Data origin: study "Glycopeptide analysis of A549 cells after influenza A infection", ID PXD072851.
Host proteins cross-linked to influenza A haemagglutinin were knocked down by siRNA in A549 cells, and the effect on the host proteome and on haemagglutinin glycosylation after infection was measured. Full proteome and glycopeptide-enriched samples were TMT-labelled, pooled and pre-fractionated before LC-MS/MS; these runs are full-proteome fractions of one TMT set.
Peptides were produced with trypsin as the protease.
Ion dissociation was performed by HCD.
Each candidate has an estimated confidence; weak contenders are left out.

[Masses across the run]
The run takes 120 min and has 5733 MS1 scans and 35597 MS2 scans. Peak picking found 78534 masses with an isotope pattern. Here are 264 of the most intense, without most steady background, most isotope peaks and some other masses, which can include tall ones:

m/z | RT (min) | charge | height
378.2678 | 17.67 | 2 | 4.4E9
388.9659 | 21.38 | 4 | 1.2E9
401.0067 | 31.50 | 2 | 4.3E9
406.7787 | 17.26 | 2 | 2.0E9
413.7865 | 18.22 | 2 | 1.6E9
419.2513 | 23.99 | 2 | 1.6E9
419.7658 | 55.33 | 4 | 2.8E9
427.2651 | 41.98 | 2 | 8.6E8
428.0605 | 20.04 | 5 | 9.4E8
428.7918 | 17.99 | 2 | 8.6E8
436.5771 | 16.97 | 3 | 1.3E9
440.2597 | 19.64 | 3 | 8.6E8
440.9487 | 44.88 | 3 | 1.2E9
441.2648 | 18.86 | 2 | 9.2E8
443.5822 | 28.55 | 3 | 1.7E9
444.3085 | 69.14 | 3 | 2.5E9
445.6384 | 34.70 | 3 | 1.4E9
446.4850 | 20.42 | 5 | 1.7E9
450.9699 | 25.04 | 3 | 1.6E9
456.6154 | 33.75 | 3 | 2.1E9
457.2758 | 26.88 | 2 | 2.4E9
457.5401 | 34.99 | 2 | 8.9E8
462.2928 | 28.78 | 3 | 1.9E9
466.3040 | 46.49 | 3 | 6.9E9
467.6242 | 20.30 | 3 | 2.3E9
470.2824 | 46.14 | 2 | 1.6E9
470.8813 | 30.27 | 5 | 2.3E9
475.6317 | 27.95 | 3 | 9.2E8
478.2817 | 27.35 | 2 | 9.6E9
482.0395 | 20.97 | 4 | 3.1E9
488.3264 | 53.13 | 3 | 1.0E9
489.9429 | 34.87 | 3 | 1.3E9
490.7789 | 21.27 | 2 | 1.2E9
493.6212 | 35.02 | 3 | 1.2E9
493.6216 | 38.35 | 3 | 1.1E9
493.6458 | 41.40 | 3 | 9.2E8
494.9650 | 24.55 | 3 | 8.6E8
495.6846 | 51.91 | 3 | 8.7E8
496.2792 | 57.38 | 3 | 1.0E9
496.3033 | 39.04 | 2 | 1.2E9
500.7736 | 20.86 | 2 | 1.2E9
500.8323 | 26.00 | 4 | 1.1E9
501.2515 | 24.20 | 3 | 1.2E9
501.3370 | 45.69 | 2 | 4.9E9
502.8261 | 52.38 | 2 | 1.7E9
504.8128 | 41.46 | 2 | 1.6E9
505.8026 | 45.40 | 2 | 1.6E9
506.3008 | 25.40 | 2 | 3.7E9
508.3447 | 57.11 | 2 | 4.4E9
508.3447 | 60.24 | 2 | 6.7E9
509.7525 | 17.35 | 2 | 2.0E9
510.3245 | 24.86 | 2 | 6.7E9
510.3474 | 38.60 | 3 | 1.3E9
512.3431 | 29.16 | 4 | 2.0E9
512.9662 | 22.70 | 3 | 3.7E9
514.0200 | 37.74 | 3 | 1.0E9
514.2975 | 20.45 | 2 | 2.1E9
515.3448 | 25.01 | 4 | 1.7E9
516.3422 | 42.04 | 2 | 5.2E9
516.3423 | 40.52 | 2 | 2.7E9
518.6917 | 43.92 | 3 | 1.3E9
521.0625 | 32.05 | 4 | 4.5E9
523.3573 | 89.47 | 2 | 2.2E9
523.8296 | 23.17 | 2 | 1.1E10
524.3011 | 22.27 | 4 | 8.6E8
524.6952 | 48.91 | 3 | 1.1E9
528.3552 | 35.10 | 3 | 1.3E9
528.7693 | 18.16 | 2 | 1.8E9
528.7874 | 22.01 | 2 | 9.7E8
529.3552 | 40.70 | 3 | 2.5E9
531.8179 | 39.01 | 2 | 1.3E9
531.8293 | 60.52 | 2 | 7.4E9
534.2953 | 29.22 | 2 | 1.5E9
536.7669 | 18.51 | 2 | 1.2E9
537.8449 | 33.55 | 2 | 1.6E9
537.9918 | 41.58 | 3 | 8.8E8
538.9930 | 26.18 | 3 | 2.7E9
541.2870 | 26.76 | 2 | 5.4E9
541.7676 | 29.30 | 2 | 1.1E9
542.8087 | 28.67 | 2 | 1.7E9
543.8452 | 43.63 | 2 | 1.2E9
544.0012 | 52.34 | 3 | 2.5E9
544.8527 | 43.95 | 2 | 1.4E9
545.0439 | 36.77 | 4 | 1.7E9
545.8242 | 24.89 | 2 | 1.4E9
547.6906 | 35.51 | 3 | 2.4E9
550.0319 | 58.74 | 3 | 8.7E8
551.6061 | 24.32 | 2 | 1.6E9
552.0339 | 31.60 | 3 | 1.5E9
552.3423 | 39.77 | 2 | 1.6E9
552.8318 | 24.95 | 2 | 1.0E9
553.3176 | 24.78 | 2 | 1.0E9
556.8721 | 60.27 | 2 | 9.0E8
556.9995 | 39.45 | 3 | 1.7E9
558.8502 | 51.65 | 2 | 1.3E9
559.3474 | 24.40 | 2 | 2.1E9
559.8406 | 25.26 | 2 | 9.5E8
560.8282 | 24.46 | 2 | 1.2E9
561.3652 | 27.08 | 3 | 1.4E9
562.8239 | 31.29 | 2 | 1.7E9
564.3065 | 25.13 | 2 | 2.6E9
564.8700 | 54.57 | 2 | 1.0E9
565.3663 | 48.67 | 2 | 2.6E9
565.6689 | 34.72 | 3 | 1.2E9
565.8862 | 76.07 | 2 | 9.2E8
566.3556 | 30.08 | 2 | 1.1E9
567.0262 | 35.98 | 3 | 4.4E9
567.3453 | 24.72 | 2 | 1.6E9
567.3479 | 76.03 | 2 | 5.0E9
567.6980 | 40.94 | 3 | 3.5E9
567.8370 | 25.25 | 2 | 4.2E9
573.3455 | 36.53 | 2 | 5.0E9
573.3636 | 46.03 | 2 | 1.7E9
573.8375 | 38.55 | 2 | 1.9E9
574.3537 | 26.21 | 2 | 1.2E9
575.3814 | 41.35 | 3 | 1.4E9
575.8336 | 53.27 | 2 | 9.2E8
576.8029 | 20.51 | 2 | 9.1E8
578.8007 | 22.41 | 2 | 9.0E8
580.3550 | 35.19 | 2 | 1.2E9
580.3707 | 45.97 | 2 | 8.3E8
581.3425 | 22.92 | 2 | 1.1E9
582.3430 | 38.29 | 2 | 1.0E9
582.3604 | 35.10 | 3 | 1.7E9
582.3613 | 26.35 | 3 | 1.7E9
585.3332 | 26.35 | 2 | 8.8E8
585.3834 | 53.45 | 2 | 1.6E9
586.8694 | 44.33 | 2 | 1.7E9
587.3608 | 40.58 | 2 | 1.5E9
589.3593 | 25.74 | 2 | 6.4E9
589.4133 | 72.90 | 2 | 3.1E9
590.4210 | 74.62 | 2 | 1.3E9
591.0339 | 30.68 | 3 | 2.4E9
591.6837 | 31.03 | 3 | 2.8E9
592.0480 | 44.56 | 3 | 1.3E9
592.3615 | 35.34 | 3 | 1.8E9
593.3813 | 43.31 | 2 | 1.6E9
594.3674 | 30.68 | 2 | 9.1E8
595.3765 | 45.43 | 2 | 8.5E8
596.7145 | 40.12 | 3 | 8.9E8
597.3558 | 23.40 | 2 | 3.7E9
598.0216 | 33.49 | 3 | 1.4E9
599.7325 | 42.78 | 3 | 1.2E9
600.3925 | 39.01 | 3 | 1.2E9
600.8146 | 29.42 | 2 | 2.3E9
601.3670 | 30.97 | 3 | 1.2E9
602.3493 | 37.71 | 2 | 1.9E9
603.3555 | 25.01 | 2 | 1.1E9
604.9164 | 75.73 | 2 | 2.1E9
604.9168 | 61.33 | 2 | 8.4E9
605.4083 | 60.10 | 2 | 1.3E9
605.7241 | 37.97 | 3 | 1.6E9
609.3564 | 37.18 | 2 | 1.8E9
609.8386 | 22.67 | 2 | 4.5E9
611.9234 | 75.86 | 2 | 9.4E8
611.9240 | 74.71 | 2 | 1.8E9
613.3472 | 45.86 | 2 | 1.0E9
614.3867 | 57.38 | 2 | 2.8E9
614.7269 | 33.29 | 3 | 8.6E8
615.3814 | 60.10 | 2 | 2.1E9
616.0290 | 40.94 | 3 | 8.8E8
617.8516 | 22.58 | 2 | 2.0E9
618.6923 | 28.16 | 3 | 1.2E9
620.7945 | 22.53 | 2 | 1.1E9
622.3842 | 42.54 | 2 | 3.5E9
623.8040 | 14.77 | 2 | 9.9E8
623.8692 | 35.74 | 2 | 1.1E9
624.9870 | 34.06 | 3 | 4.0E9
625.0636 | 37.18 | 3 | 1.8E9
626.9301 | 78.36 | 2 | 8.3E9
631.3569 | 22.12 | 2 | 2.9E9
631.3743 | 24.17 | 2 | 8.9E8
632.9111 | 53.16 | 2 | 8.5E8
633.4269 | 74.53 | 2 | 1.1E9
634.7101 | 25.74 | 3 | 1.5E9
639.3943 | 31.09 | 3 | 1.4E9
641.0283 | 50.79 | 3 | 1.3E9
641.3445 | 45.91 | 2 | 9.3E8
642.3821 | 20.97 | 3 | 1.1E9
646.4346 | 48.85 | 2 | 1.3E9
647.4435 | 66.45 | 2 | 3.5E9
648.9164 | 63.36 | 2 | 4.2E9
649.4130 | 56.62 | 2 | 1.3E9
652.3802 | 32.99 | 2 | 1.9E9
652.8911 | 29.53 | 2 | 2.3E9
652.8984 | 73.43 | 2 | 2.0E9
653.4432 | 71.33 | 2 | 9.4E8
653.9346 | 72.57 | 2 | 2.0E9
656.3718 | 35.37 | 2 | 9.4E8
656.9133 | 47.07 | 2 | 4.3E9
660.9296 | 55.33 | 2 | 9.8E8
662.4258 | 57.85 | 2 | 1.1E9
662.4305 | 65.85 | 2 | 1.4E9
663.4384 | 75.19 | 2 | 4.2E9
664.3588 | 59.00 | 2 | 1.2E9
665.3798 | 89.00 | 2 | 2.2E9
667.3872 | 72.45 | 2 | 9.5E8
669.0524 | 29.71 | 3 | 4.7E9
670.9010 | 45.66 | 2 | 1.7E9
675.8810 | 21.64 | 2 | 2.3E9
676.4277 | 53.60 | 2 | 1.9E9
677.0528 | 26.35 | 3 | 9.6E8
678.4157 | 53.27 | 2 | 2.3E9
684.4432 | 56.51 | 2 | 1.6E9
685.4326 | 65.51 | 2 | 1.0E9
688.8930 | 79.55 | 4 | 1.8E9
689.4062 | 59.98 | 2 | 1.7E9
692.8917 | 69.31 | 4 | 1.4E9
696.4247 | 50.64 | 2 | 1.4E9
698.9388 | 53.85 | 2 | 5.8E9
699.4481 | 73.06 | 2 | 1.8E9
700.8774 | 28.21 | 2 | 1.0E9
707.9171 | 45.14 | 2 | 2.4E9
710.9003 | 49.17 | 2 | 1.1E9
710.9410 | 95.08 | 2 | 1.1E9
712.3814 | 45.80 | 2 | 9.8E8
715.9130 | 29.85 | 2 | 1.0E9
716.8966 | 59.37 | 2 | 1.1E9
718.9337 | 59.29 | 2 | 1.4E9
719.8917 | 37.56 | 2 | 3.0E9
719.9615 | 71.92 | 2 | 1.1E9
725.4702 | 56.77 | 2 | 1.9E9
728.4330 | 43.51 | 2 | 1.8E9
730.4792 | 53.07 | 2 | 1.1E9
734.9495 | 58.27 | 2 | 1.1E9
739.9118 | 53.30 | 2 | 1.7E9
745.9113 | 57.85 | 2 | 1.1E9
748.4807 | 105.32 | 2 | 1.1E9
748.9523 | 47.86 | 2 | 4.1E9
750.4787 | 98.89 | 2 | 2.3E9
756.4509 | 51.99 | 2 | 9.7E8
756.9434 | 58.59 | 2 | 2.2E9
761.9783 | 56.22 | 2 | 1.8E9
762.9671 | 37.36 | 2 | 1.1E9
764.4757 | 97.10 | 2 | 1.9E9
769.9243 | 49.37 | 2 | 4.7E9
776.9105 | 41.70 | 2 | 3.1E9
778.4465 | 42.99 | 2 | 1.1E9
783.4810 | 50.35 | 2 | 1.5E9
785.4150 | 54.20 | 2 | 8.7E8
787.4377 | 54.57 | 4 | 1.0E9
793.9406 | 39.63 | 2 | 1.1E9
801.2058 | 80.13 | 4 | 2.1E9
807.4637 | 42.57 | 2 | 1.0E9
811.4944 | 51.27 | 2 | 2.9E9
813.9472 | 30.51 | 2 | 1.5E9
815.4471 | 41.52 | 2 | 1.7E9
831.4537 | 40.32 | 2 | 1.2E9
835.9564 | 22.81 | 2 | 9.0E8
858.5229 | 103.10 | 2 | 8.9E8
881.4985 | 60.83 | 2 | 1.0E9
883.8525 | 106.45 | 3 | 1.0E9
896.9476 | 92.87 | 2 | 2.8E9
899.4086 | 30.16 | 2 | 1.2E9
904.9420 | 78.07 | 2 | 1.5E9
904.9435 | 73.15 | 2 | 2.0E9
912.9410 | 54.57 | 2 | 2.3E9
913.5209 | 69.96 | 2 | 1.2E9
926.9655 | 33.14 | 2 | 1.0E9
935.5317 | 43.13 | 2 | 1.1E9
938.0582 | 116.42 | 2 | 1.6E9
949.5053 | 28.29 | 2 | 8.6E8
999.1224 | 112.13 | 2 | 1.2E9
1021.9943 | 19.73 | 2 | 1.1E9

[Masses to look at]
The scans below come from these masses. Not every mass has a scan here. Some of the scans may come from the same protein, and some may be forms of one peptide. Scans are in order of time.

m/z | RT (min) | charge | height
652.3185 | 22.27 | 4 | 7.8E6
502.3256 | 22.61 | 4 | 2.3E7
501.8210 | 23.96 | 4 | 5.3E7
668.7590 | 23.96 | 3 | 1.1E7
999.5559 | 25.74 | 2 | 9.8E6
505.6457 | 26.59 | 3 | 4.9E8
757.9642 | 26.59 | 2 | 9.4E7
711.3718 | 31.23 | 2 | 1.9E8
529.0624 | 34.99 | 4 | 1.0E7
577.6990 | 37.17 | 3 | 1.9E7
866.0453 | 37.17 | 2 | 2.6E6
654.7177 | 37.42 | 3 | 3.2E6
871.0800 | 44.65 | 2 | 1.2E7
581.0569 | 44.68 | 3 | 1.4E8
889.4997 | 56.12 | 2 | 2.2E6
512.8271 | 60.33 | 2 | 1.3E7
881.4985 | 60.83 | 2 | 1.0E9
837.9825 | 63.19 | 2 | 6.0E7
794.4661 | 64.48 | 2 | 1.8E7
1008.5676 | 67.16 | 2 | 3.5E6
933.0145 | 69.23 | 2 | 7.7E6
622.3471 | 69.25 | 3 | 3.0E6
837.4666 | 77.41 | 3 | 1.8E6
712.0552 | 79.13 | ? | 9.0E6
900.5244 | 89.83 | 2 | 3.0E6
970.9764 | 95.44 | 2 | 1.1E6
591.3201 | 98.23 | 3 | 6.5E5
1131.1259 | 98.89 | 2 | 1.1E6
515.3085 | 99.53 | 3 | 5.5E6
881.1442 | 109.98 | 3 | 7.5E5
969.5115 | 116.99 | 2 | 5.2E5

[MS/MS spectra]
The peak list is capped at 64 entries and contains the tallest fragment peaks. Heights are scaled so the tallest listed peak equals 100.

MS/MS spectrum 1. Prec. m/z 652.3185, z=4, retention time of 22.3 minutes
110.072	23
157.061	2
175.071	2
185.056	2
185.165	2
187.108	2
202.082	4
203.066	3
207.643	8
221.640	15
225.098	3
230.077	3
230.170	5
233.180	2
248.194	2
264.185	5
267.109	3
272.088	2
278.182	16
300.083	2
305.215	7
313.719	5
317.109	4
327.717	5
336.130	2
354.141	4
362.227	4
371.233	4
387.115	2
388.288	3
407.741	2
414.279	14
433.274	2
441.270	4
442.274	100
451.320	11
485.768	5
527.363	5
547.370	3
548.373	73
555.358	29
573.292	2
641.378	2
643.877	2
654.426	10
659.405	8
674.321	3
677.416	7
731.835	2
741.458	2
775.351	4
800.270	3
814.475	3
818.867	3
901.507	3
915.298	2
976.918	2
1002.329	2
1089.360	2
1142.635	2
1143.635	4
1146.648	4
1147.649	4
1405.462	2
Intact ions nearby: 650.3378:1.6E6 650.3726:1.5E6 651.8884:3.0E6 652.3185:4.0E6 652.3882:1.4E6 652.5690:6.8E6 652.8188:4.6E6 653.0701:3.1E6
Peptide matches: {"[+304.2071]-HIVSNDSSDSDDESHEPK[+304.2071]": "99%"}
Peak annotations: 451.320 y1; 548.373 y2; 677.416 y3; 814.475 y4; 407.741 y4++; 901.507 y5; 573.292 y7++; 674.321 y9++; 731.835 y10++; 775.351 y11++; 818.867 y12++; 976.918 y15++; 442.274 b1; 221.640 b1++; 555.358 b2; 278.182 b2++; 654.426 b3; 327.717 b3++; 741.458 b4; 371.233 b4++; 485.768 b6++; 659.405 y3-H2O; 362.227 b4-H2O++; 414.279 a1; 527.363 a2; 157.061 SS-H2O internal; 175.071 SS internal; 185.056 DS-H2O internal; 187.108 VS internal; 202.082 SN internal; 203.066 DS internal; 225.098 SH internal; 230.077 ND internal; 267.109 HE internal; 317.109 SND internal; 336.130 ESH-H2O internal; 354.141 ESH internal; 110.072 Imm-H; 305.215 cleaved tag

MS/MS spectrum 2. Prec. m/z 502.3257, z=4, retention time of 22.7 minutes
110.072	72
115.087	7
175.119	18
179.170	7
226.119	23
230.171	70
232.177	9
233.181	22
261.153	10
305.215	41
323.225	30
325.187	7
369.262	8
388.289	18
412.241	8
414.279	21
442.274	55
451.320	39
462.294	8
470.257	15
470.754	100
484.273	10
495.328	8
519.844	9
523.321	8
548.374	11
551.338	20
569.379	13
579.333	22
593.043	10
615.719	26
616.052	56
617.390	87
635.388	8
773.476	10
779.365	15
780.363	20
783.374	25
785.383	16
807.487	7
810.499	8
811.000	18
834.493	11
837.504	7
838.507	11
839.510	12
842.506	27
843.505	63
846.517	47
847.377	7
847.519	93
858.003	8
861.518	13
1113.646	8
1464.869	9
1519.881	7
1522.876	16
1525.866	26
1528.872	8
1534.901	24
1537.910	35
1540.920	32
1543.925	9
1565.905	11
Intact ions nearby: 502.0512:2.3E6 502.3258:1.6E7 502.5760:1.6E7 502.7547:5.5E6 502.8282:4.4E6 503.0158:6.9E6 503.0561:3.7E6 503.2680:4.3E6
Peptide matches: {"[+304.2071]-K[+304.2071]GEAEK[+304.2071]K[+304.2071]": "35%"}
Peak annotations: 451.320 y1; 635.388 y6++; 369.262 b1++; 462.294 b3++; 305.215 cleaved tag

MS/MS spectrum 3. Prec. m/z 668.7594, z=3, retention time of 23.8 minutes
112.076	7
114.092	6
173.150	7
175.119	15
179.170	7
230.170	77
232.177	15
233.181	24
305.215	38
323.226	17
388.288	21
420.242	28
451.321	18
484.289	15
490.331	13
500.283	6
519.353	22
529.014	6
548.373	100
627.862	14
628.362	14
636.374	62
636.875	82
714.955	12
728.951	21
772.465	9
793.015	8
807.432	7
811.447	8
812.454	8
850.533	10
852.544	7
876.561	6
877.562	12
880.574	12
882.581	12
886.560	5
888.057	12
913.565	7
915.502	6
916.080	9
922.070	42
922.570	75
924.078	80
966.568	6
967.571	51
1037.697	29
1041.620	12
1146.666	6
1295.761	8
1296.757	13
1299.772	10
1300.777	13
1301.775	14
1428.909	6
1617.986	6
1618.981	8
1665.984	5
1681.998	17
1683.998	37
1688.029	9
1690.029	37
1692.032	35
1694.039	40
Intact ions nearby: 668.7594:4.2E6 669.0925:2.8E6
Peptide matches: {"[+304.2071]-DK[+304.2071]DGK[+304.2071]PK[+304.2071]": "98%"}
Peak annotations: 451.321 y1; 548.373 y2; 1037.697 y4; 519.353 y4++; 793.015 y6++; 529.014 y6+++; 420.242 b1; 852.544 b2; 967.571 b3; 484.289 b3++; 728.951 b5++; 305.215 cleaved tag

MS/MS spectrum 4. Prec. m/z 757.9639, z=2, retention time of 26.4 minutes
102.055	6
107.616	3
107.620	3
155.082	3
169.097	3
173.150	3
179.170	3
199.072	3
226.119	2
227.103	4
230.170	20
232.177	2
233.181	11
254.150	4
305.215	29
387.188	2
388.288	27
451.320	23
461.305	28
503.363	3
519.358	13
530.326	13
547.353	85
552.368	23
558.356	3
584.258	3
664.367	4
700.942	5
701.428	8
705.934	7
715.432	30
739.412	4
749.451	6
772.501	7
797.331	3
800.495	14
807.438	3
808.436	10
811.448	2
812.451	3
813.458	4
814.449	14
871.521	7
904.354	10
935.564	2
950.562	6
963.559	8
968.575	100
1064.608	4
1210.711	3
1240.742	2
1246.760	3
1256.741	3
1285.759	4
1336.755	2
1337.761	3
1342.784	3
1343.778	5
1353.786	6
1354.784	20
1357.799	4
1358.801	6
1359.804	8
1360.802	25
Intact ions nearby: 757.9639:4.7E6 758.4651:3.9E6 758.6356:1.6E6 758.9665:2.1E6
Peptide matches: {"NK[+304.2071]PGVYTK[+304.2071]": "99%"}
Peak annotations: 451.320 y1; 552.368 y2; 715.432 y3; 871.521 y5; 968.575 y6; 700.942 y7++; 547.353 b2; 701.428 b4; 800.495 b5; 963.559 b6; 1064.608 b7; 950.562 y6-H2O; 530.326 b2-NH3; 519.358 a2; 772.501 a5; 935.564 a6; 749.451 prec-NH3++; 155.082 PG internal; 254.150 PGV internal; 305.215 cleaved tag

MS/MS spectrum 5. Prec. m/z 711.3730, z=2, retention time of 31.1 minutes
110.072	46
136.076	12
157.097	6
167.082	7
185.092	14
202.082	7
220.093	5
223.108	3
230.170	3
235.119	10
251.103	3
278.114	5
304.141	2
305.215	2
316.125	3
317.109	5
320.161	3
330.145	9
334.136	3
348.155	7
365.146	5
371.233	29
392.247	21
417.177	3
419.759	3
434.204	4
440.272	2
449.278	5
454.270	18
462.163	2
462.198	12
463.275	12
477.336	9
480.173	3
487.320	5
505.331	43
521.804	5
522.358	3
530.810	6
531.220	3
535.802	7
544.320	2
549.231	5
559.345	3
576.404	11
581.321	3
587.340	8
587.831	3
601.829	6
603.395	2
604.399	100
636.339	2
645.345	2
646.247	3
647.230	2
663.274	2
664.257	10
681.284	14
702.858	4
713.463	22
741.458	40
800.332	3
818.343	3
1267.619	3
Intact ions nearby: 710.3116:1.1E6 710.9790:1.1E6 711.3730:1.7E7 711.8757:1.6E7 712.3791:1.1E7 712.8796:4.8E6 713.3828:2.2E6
Peptide matches: {"[+304.2071]-SIVHPSYNSN": "99%"}
Peak annotations: 220.093 y2; 334.136 y3; 681.284 y6; 818.343 y7; 392.247 b1; 505.331 b2; 604.399 b3; 741.458 b4; 419.759 b5++; 463.275 b6++; 601.829 b8++; 645.345 b9++; 202.082 y2-H2O; 316.125 y3-H2O; 317.109 y3-NH3; 480.173 y4-NH3; 663.274 y6-H2O; 664.257 y6-NH3; 800.332 y7-H2O; 487.320 b2-H2O; 454.270 b6-H2O++; 535.802 b7-H2O++; 636.339 b9-H2O++; 477.336 a2; 576.404 a3; 713.463 a4; 702.858 prec-NH3++; 157.097 PS-CO internal; 167.082 PS-H2O internal; 185.092 PS internal; 223.108 SY-CO internal; 235.119 HP internal; 251.103 SY internal; 278.114 YN internal; 330.145 PSY-H2O internal; 348.155 PSY internal; 365.146 SYN internal; 462.198 PSYN internal; 549.231 PSYNS internal; 110.072 Imm-H; 136.076 Imm-Y; 305.215 cleaved tag

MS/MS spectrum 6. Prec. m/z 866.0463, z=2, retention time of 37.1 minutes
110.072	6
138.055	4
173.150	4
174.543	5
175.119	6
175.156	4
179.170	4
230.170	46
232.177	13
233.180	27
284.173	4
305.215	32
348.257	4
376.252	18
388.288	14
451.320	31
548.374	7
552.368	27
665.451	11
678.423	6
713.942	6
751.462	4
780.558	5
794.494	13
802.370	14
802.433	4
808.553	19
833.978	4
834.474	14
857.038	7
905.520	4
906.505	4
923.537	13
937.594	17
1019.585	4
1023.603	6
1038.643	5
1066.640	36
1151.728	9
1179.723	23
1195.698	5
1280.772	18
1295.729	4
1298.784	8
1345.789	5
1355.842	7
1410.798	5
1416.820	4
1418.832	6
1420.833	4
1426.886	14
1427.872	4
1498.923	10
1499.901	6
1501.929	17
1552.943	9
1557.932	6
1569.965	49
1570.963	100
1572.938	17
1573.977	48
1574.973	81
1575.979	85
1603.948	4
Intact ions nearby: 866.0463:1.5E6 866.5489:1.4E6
Peptide matches: {"[+304.2071]-AK[+304.2071]EEITK[+304.2071]": "99%"}
Peak annotations: 451.320 y1; 552.368 y2; 665.451 y3; 794.494 y4; 923.537 y5; 1355.842 y6; 678.423 y6++; 376.252 b1; 808.553 b2; 937.594 b3; 1066.640 b4; 1179.723 b5; 1280.772 b6; 905.520 y5-H2O; 906.505 y5-NH3; 348.257 a1; 780.558 a2; 1038.643 a4; 1151.728 a5; 857.038 prec-H2O++; 305.215 cleaved tag

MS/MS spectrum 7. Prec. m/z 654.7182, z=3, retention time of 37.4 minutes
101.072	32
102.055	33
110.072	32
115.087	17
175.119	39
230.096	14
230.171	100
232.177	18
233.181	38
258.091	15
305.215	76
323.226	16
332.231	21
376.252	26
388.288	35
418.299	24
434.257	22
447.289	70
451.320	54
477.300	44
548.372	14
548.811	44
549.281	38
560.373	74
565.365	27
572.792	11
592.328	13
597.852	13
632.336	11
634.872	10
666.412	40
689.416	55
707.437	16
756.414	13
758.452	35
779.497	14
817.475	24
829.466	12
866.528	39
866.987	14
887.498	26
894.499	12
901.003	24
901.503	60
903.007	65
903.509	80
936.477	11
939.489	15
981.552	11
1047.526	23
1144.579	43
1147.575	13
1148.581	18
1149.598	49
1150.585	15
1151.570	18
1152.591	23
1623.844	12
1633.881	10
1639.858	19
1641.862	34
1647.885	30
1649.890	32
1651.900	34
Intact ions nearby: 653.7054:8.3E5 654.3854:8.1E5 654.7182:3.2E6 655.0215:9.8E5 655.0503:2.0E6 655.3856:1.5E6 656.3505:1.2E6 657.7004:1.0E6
Peptide matches: {"[+304.2071]-EDK[+304.2071]DSLTNK[+304.2071]": "99%"}
Peak annotations: 451.320 y1; 565.365 y2; 666.412 y3; 779.497 y4; 866.528 y5; 981.552 y6; 707.437 y7++; 434.257 b1; 549.281 b2; 548.811 b4++; 592.328 b5++; 756.414 b8++; 102.055 Imm-E; 305.215 cleaved tag

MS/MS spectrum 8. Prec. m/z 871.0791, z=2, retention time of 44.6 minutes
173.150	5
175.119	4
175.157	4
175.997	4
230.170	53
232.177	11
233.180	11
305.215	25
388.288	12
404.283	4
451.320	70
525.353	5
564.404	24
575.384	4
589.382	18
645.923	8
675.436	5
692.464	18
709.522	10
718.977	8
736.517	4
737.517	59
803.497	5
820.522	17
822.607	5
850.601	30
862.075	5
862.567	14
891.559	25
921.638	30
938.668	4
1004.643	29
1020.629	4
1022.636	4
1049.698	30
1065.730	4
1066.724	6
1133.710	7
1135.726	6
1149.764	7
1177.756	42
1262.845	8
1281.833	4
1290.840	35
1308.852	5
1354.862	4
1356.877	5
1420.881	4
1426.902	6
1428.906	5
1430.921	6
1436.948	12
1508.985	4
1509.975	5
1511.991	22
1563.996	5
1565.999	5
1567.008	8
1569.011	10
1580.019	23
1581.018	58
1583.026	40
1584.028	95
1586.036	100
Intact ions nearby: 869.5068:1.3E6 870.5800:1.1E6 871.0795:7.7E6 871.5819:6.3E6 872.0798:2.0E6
Peptide matches: {"[+304.2071]-K[+304.2071]LAQQIK[+304.2071]": "99%"}
Peak annotations: 451.320 y1; 564.404 y2; 692.464 y3; 820.522 y4; 891.559 y5; 1004.643 y6; 737.517 b1; 850.601 b2; 921.638 b3; 1049.698 b4; 525.353 b4++; 1177.756 b5; 589.382 b5++; 1290.840 b6; 645.923 b6++; 675.436 y3-NH3; 803.497 y4-NH3; 709.522 a1; 822.607 a2; 1149.764 a5; 1262.845 a6; 862.075 prec-H2O++; 862.567 prec-NH3++; 305.215 cleaved tag

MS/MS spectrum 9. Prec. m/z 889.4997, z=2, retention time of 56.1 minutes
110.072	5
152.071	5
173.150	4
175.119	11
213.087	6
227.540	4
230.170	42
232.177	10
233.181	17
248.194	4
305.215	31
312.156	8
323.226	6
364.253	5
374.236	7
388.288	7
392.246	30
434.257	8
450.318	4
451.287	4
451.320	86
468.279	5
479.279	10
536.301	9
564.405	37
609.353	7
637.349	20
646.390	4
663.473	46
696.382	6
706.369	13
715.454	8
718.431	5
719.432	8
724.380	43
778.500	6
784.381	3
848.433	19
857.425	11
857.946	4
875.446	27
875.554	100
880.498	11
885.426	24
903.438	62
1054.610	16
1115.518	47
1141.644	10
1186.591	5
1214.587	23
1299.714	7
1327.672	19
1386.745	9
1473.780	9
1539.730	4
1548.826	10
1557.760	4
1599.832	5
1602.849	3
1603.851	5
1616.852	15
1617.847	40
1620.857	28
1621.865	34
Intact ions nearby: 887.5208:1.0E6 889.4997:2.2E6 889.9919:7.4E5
Peptide matches: not identified

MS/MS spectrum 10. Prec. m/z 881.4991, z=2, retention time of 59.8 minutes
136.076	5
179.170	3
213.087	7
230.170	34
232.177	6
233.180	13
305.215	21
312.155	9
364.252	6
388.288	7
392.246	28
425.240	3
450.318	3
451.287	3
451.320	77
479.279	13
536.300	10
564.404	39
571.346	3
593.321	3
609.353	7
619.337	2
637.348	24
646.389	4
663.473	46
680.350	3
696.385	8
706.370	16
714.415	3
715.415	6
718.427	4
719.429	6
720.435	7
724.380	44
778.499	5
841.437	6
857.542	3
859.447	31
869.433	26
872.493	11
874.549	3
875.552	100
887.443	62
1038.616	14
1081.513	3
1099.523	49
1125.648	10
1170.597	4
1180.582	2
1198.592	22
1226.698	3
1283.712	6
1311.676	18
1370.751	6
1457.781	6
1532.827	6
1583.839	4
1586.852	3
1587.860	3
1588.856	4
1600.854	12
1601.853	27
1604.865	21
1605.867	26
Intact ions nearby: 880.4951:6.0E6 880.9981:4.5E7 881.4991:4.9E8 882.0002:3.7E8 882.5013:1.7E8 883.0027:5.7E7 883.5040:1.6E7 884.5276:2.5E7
Peptide matches: {"[+304.2071]-SSGTSYPDVLK[+304.2071]": "99%"}
Peak annotations: 451.320 y1; 564.404 y2; 663.473 y3; 778.499 y4; 875.552 y5; 1038.616 y6; 1125.648 y7; 1226.698 y8; 1283.712 y9; 1370.751 y10; 392.246 b1; 479.279 b2; 536.300 b3; 637.348 b4; 724.380 b5; 887.443 b6; 1099.523 b8; 1198.592 b9; 1311.676 b10; 857.542 y5-H2O; 619.337 b4-H2O; 706.370 b5-H2O; 869.433 b6-H2O; 1081.513 b8-H2O; 1180.582 b9-H2O; 364.252 a1; 451.287 a2; 609.353 a4; 696.385 a5; 859.447 a6; 1170.597 a9; 872.493 prec-H2O++; 213.087 PD internal; 312.155 PDV internal; 425.240 PDVL internal; 136.076 Imm-Y; 305.215 cleaved tag

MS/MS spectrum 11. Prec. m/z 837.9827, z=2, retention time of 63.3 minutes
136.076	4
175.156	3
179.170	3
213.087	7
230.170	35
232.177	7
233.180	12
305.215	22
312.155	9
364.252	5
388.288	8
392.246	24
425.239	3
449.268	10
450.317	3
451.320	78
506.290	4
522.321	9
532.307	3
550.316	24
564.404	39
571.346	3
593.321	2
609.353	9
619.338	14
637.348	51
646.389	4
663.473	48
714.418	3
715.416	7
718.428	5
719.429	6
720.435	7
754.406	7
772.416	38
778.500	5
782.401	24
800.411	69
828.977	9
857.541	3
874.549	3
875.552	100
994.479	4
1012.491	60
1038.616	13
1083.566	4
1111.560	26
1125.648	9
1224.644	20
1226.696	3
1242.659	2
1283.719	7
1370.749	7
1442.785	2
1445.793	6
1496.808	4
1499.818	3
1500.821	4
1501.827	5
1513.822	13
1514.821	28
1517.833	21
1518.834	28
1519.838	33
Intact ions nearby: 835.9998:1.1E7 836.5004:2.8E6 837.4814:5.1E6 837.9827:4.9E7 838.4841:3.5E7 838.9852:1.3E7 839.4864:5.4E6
Relative to scan 10, the neutral mass is about 87.03 Da lighter. Shared peaks include that scan's y2, y3, y4, y5, y6, y7, y8 and y9. Shifted by that mass: that scan's b3 to 449.268 (b2 here), b4 to 550.316 (b3 here), b5 to 637.348 (b4 here), b6 to 800.411 (b5 here), b8 to 1012.491 (b7 here).
Peptide matches: {"[+304.2071]-SGTSYPDVLK[+304.2071]": "99%"}
Peak annotations: 451.320 y1; 564.404 y2; 663.473 y3; 778.500 y4; 875.552 y5; 1038.616 y6; 1125.648 y7; 1226.696 y8; 1283.719 y9; 392.246 b1; 449.268 b2; 550.316 b3; 637.348 b4; 800.411 b5; 1012.491 b7; 1111.560 b8; 1224.644 b9; 857.541 y5-H2O; 532.307 b3-H2O; 619.338 b4-H2O; 782.401 b5-H2O; 994.479 b7-H2O; 364.252 a1; 522.321 a3; 609.353 a4; 772.416 a5; 1083.566 a8; 828.977 prec-H2O++; 213.087 PD internal; 312.155 PDV internal; 425.239 PDVL internal; 136.076 Imm-Y; 305.215 cleaved tag

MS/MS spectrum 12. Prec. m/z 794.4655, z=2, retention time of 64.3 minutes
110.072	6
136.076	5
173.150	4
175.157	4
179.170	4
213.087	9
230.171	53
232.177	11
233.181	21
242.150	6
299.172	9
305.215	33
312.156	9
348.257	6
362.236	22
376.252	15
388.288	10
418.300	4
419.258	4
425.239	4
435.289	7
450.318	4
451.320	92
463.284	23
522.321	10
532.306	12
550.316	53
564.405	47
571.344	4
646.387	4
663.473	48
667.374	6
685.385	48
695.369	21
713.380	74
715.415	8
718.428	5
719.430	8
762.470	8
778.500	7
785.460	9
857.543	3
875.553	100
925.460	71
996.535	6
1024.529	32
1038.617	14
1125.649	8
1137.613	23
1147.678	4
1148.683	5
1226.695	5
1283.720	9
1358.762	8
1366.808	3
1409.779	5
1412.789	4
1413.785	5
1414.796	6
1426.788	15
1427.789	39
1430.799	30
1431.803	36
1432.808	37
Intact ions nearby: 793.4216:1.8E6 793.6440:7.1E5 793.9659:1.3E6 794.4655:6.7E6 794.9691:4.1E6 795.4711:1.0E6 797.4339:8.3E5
Against scan 11, this peptide measures about 87.03 Da lighter. The peaks in common include scan 11's y1, y2, y3, y4, y5, y6, y7 and y8. Shifted by that mass: scan 11's b2 to 362.236 (b1 here), b3 to 463.284 (b2 here), b4 to 550.316 (b3 here), b5 to 713.380 (b4 here), b7 to 925.460 (b6 here).
Peptide matches: {"[+304.2071]-GTSYPDVLK[+304.2071]": "99%"}
Peak annotations: 451.320 y1; 564.405 y2; 663.473 y3; 778.500 y4; 875.553 y5; 1038.617 y6; 1125.649 y7; 1226.695 y8; 362.236 b1; 463.284 b2; 550.316 b3; 713.380 b4; 925.460 b6; 1024.529 b7; 1137.613 b8; 857.543 y5-H2O; 532.306 b3-H2O; 695.369 b4-H2O; 435.289 a2; 522.321 a3; 685.385 a4; 996.535 a7; 785.460 prec-H2O++; 213.087 PD internal; 312.156 PDV internal; 425.239 PDVL internal; 136.076 Imm-Y; 305.215 cleaved tag

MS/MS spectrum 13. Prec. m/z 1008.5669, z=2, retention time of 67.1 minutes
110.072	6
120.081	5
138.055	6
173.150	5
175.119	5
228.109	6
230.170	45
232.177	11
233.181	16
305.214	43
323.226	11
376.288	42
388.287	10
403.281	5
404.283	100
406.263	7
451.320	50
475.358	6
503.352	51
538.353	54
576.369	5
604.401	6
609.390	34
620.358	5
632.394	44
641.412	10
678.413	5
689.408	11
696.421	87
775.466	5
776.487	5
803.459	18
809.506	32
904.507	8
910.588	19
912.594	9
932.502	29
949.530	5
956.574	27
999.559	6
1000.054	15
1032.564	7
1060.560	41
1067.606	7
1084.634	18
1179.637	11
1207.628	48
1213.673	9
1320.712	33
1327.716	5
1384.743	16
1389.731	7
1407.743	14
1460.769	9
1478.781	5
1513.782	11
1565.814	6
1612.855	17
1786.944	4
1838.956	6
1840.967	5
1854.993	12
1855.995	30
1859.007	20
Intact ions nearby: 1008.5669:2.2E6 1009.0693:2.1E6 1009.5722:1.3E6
Peptide matches: {"[+304.2071]-VVEGNEQFISASK[+304.2071]": "99%"}
Peak annotations: 451.320 y1; 538.353 y2; 609.390 y3; 696.421 y4; 809.506 y5; 956.574 y6; 1084.634 y7; 1213.673 y8; 1327.716 y9; 1384.743 y10; 1513.782 y11; 1612.855 y12; 404.283 b1; 503.352 b2; 632.394 b3; 803.459 b5; 932.502 b6; 1060.560 b7; 1207.628 b8; 1320.712 b9; 1407.743 b10; 1478.781 b11; 1565.814 b12; 678.413 y4-H2O; 1067.606 y7-NH3; 1389.731 b10-H2O; 1460.769 b11-H2O; 376.288 a1; 475.358 a2; 604.401 a3; 775.466 a5; 904.507 a6; 1032.564 a7; 1179.637 a8; 999.559 prec-H2O++; 1000.054 prec-NH3++; 120.081 Imm-F; 305.214 cleaved tag

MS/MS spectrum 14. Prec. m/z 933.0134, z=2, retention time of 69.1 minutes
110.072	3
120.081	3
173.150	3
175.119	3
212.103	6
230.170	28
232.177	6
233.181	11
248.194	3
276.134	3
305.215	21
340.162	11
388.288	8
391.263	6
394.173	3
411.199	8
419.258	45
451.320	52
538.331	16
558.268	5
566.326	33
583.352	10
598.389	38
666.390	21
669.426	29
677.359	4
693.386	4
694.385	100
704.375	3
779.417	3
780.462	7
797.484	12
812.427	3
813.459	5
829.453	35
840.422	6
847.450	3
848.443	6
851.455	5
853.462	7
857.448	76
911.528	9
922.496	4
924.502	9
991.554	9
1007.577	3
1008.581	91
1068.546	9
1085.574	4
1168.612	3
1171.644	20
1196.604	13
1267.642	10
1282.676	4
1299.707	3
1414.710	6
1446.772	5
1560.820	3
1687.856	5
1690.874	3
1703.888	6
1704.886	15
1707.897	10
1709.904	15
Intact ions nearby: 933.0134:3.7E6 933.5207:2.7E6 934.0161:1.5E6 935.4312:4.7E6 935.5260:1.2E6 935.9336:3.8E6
Peptide matches: {"[+304.2071]-NFQYPNQAFK[+304.2071]": "99%"}
Peak annotations: 451.320 y1; 598.389 y2; 669.426 y3; 797.484 y4; 911.528 y5; 1008.581 y6; 1171.644 y7; 1299.707 y8; 1446.772 y9; 419.258 b1; 566.326 b2; 694.385 b3; 857.448 b4; 1068.546 b6; 1196.604 b7; 1267.642 b8; 1414.710 b9; 780.462 y4-NH3; 991.554 y6-NH3; 1282.676 y8-NH3; 677.359 b3-NH3; 840.422 b4-NH3; 391.263 a1; 538.331 a2; 666.390 a3; 829.453 a4; 1168.612 a7; 924.502 prec-NH3++; 212.103 PN internal; 276.134 FQ internal; 340.162 PNQ internal; 411.199 PNQA internal; 558.268 PNQAF internal; 120.081 Imm-F; 305.215 cleaved tag

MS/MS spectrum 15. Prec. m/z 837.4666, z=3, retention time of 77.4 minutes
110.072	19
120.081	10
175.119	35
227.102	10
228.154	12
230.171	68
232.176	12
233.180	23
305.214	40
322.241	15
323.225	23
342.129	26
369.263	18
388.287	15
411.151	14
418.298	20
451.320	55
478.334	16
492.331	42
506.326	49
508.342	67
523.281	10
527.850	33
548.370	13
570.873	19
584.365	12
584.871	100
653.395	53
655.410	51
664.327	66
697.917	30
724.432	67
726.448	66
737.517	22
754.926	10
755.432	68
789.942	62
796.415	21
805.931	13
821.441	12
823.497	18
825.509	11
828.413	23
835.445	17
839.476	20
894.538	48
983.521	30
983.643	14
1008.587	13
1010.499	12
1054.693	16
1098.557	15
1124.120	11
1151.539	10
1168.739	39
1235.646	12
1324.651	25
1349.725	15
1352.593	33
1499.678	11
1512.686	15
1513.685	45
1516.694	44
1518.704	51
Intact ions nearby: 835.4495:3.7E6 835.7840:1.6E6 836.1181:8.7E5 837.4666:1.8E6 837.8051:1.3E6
Peptide matches: none found

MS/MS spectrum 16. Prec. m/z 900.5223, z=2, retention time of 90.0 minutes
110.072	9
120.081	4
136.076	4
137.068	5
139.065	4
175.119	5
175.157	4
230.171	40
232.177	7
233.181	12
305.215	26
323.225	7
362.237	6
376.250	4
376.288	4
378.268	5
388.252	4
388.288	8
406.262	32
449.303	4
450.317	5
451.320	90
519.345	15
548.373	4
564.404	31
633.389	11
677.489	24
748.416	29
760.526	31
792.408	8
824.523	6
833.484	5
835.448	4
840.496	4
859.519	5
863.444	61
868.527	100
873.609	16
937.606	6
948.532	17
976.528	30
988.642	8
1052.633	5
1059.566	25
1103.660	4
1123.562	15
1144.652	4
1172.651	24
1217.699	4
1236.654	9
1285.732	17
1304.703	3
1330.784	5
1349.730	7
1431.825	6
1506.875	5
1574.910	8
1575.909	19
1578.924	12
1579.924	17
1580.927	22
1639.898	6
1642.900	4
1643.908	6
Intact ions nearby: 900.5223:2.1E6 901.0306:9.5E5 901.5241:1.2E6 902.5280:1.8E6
Peptide matches: {"[+304.2071]-TLNN[+0.9840]DIM[+15.9949]LIK[+304.2071]": "98%"}
Peak annotations: 451.320 y1; 564.404 y2; 677.489 y3; 824.523 y4; 937.606 y5; 1052.633 y6; 406.262 b1; 519.345 b2; 633.389 b3; 748.416 b4; 863.444 b5; 976.528 b6; 1123.562 b7; 1236.654 b8; 1349.730 b9; 760.526 y4-CH4SO; 873.609 y5-CH4SO; 988.642 y6-CH4SO; 1103.660 y7-CH4SO; 1217.699 y8-CH4SO; 1330.784 y9-CH4SO; 1059.566 b7-CH4SO; 1172.651 b8-CH4SO; 1285.732 b9-CH4SO; 378.268 a1; 835.448 a5; 948.532 a6; 868.527 prec-CH4SO++; 305.215 cleaved tag

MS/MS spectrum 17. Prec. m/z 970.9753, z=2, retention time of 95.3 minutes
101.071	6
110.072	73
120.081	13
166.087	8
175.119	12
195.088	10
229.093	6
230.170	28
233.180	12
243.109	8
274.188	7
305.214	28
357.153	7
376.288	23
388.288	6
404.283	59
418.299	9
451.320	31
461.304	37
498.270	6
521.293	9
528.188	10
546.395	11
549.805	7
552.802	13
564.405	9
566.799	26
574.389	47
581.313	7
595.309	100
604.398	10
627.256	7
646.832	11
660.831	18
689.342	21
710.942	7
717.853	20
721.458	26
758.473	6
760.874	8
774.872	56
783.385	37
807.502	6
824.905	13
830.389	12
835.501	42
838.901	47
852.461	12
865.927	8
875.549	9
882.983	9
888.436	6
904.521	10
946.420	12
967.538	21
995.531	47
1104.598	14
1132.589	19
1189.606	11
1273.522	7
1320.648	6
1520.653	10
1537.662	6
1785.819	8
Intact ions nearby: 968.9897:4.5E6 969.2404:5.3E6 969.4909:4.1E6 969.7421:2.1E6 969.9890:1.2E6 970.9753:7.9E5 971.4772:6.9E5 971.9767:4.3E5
Peptide matches: {"[+304.2071]-VGIFNC[+57.0215]HGMGGNQVF": "99%"}
Peak annotations: 166.087 y1; 946.420 y9; 1537.662 y14; 404.283 b1; 461.304 b2; 574.389 b3; 721.458 b4; 835.501 b5; 995.531 b6; 1132.589 b7; 566.799 b7++; 1189.606 b8; 595.309 b8++; 1320.648 b9; 660.831 b9++; 689.342 b10++; 717.853 b11++; 774.872 b12++; 838.901 b13++; 888.436 b14++; 1520.653 y14-NH3; 830.389 b13-NH3++; 376.288 a1; 546.395 a3; 807.502 a5; 967.538 a6; 1104.598 a7; 195.088 HG internal; 229.093 GGN internal; 243.109 NQ internal; 357.153 GGNQ internal; 101.071 Imm-Q; 110.072 Imm-H; 120.081 Imm-F; 305.214 cleaved tag

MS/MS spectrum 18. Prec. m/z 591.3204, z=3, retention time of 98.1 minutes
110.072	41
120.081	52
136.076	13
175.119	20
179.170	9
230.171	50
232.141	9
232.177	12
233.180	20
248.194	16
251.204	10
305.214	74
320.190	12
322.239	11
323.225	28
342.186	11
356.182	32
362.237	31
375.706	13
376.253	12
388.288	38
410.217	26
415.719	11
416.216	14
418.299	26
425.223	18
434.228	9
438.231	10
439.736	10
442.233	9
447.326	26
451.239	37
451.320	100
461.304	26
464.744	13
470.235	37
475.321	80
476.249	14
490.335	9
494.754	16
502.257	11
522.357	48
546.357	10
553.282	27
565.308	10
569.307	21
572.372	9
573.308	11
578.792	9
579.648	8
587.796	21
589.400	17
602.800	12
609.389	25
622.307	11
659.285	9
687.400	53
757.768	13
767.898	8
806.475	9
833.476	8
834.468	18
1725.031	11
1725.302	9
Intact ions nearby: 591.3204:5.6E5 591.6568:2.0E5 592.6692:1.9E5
Peptide matches: unknown

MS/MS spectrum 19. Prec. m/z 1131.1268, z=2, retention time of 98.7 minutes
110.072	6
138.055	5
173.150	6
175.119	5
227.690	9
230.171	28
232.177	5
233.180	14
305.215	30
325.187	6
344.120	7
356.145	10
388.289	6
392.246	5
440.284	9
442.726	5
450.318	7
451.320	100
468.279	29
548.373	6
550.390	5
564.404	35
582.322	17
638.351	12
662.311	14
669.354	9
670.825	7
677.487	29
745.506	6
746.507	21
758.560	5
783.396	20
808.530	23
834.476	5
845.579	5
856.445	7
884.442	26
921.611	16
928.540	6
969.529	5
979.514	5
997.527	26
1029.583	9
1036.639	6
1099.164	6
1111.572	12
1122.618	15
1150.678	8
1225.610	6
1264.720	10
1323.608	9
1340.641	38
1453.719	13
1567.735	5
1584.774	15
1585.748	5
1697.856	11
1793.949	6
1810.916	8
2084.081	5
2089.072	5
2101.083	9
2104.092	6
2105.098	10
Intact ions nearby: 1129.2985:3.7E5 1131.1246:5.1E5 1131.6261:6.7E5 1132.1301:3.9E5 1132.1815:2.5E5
Against scan 16, this peptide measures about 461.21 Da heavier. Shared peaks include that scan's y1, y2 and y3. Shifted by that mass: that scan's b7 to 1584.774 (b11 here), b8 to 1697.856 (b12 here), b9 to 1810.916 (b13 here).
Peptide matches: {"[+304.2071]-YNSNTLNNDIMLIK[+304.2071]": "99%"}
Peak annotations: 451.320 y1; 564.404 y2; 677.487 y3; 808.530 y4; 921.611 y5; 1036.639 y6; 1150.678 y7; 1264.720 y8; 468.279 b1; 582.322 b2; 669.354 b3; 783.396 b4; 884.442 b5; 997.527 b6; 1111.572 b7; 1225.610 b8; 1340.641 b9; 1453.719 b10; 1584.774 b11; 1697.856 b12; 1810.916 b13; 979.514 b6-H2O; 1323.608 b9-NH3; 1567.735 b11-NH3; 440.284 a1; 856.445 a5; 969.529 a6; 1122.618 prec-NH3++; 344.120 NND internal; 305.215 cleaved tag

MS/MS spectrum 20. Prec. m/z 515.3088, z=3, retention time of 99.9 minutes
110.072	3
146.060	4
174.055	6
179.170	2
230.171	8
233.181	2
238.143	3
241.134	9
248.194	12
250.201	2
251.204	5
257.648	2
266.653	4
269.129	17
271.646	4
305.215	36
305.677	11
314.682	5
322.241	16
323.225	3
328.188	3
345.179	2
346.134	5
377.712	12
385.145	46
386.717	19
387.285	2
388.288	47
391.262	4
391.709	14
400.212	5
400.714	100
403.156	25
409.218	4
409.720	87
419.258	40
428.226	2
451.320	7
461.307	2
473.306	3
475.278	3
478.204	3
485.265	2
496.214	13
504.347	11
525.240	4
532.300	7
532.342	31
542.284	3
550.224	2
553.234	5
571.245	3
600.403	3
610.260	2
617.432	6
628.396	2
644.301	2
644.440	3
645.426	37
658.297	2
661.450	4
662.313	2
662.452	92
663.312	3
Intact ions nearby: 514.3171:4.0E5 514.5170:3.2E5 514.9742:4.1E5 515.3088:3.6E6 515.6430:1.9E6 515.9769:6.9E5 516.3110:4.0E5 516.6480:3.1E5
Peptide matches: unidentified

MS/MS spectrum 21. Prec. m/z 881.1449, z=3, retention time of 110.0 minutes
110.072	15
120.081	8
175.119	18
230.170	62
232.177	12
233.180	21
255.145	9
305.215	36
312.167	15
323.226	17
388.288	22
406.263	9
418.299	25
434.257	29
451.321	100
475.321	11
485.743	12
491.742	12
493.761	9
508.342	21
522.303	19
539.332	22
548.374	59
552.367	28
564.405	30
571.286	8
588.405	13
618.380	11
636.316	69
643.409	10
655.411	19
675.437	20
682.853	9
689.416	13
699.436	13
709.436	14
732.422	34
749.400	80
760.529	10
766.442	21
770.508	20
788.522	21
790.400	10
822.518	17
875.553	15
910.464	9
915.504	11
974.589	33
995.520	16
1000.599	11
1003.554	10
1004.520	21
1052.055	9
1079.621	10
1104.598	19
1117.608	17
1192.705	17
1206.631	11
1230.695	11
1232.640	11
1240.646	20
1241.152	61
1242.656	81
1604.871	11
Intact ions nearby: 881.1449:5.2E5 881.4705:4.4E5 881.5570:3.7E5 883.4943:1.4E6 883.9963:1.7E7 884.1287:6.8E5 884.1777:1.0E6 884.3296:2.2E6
Peptide matches: {"[+304.2071]-EALALC[+57.0215]TDRDLQEIGIPLGPR": "90%"}
Peak annotations: 175.119 y1; 539.332 y5; 709.436 y7; 822.518 y8; 1079.621 y10; 1192.705 y11; 732.422 y13++; 1104.598 y20++; 434.257 b1; 618.380 b3; 689.416 b4; 910.464 b13++; 995.520 b15++; 1052.055 b16++; 255.145 y2-NH3; 312.167 y3-NH3; 522.303 y5-NH3; 406.263 a1; 305.215 cleaved tag
Apparently also in the isolation window: [+304.2071]-LGLSIPDLTPK[+304.2071] [z=2] - 451.321 y1; 475.321 b2; 548.374 y2; 588.405 b3; 675.437 b4; 788.522 b5; 974.589 y6; 1000.599 b7

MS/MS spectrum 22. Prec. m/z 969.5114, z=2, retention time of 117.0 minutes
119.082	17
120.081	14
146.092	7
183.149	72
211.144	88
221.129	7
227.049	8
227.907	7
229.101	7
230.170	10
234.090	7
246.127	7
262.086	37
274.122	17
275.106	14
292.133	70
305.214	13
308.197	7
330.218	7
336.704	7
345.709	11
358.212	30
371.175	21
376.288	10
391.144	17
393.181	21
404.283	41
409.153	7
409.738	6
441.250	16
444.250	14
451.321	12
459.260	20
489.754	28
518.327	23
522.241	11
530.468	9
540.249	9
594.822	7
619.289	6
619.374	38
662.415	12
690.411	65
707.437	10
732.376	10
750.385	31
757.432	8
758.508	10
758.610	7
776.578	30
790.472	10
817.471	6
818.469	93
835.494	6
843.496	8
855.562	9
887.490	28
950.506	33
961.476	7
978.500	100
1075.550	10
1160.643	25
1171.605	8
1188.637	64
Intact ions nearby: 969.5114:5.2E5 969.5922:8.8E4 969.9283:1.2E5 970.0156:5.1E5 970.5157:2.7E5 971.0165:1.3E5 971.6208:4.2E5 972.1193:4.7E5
Peptide matches: {"[+304.2071]-VNTAQC[+57.0215]PLPLFTC[+57.0215]L": "99%"}
Peak annotations: 292.133 y2; 393.181 y3; 540.249 y4; 750.385 y6; 404.283 b1; 518.327 b2; 619.374 b3; 690.411 b4; 818.469 b5; 978.500 b6; 1075.550 b7; 1188.637 b8; 274.122 y2-H2O; 522.241 y4-H2O; 732.376 y6-H2O; 961.476 b6-NH3; 1171.605 b8-NH3; 376.288 a1; 662.415 a4; 790.472 a5; 950.506 a6; 1160.643 a8; 183.149 PL-CO internal; 211.144 PL internal; 234.090 TC[+57.0215]-CO internal; 262.086 TC[+57.0215] internal; 308.197 PLP internal; 358.212 PLF internal; 371.175 C[+57.0215]PL internal; 391.144 FTC[+57.0215]-H2O internal; 409.153 FTC[+57.0215] internal; 459.260 PLFT internal; 619.289 PLFTC[+57.0215] internal; 120.081 Imm-F; 305.214 cleaved tag

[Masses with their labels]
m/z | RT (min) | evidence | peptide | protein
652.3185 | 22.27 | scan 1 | [+304.2071]-HIVSNDSSDSDDESHEPK[+304.2071] | PLA2G4A
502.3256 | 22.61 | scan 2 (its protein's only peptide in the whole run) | [+304.2071]-K[+304.2071]GEAEK[+304.2071]K[+304.2071] (only a guess) | ISCU, if the peptide is right (rests on one peptide)
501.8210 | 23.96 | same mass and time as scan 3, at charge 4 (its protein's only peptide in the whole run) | [+304.2071]-DK[+304.2071]DGK[+304.2071]PK[+304.2071] | RBM7 (rests on one peptide)
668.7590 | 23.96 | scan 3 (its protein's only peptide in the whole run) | [+304.2071]-DK[+304.2071]DGK[+304.2071]PK[+304.2071] | RBM7 (rests on one peptide)
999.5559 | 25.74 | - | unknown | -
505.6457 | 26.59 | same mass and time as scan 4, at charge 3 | NK[+304.2071]PGVYTK[+304.2071] | PRSS1 of Bos taurus (or a close relative), a contaminant
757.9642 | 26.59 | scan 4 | NK[+304.2071]PGVYTK[+304.2071] | PRSS1 of Bos taurus (or a close relative), a contaminant
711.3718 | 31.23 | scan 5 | [+304.2071]-SIVHPSYNSN | PRSS1 of Bos taurus, a contaminant
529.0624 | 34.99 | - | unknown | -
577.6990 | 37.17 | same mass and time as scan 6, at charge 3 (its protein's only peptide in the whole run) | [+304.2071]-AK[+304.2071]EEITK[+304.2071] | UBE4A (rests on one peptide)
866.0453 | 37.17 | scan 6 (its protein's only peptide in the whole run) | [+304.2071]-AK[+304.2071]EEITK[+304.2071] | UBE4A (rests on one peptide)
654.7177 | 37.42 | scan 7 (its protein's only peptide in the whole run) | [+304.2071]-EDK[+304.2071]DSLTNK[+304.2071] | DMTF1 (rests on one peptide)
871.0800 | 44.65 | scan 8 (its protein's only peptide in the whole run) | [+304.2071]-K[+304.2071]LAQQIK[+304.2071] | MTHFD2 (rests on one peptide)
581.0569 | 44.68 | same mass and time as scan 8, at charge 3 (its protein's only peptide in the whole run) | [+304.2071]-K[+304.2071]LAQQIK[+304.2071] | MTHFD2 (rests on one peptide)
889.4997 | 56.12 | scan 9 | unknown | -
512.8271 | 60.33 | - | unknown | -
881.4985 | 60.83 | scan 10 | [+304.2071]-SSGTSYPDVLK[+304.2071] | PRSS1 of Bos taurus, a contaminant
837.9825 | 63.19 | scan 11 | [+304.2071]-SGTSYPDVLK[+304.2071] | PRSS1 of Bos taurus, a contaminant
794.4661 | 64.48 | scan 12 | [+304.2071]-GTSYPDVLK[+304.2071] | PRSS1 of Bos taurus, a contaminant
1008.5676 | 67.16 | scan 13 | [+304.2071]-VVEGNEQFISASK[+304.2071] | PRSS1 of Bos taurus, a contaminant
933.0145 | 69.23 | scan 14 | [+304.2071]-NFQYPNQAFK[+304.2071] | PLA2G4A
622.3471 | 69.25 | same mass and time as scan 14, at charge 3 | [+304.2071]-NFQYPNQAFK[+304.2071] | PLA2G4A
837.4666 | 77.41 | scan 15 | unknown | -
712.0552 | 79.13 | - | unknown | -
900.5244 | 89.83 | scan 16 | [+304.2071]-TLNN[+0.9840]DIM[+15.9949]LIK[+304.2071] | PRSS1 of Bos taurus, a contaminant
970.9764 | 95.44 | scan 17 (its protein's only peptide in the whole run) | [+304.2071]-VGIFNC[+57.0215]HGMGGNQVF | GALNT1 (or a close relative) (rests on one peptide)
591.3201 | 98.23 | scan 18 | unknown | -
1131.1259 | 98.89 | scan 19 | [+304.2071]-YNSNTLNNDIMLIK[+304.2071] | PRSS1 of Bos taurus, a contaminant
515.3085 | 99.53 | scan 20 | unknown | -
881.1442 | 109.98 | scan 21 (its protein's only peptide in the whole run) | [+304.2071]-EALALC[+57.0215]TDRDLQEIGIPLGPR | DDHD2 (rests on one peptide)
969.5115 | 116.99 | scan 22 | [+304.2071]-VNTAQC[+57.0215]PLPLFTC[+57.0215]L | PLA2G4A

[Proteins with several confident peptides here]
- Scans 1, 14 and 22: 3 peptides of Cytosolic phospholipase A2 (PLA2G4A, P47712). These scans cover residues 319-332, 428-445 and 682-691 of its 749 residues.
- Scans 4, 5, 10, 11, 12, 13, 16 and 19: 8 peptides of Serine protease 1 (PRSS1, P00760, Bos taurus), a common contaminant. These scans cover residues 80-112, 149-159 and 224-231 of its 246 residues. 1 of the peptides could also come from a close relative.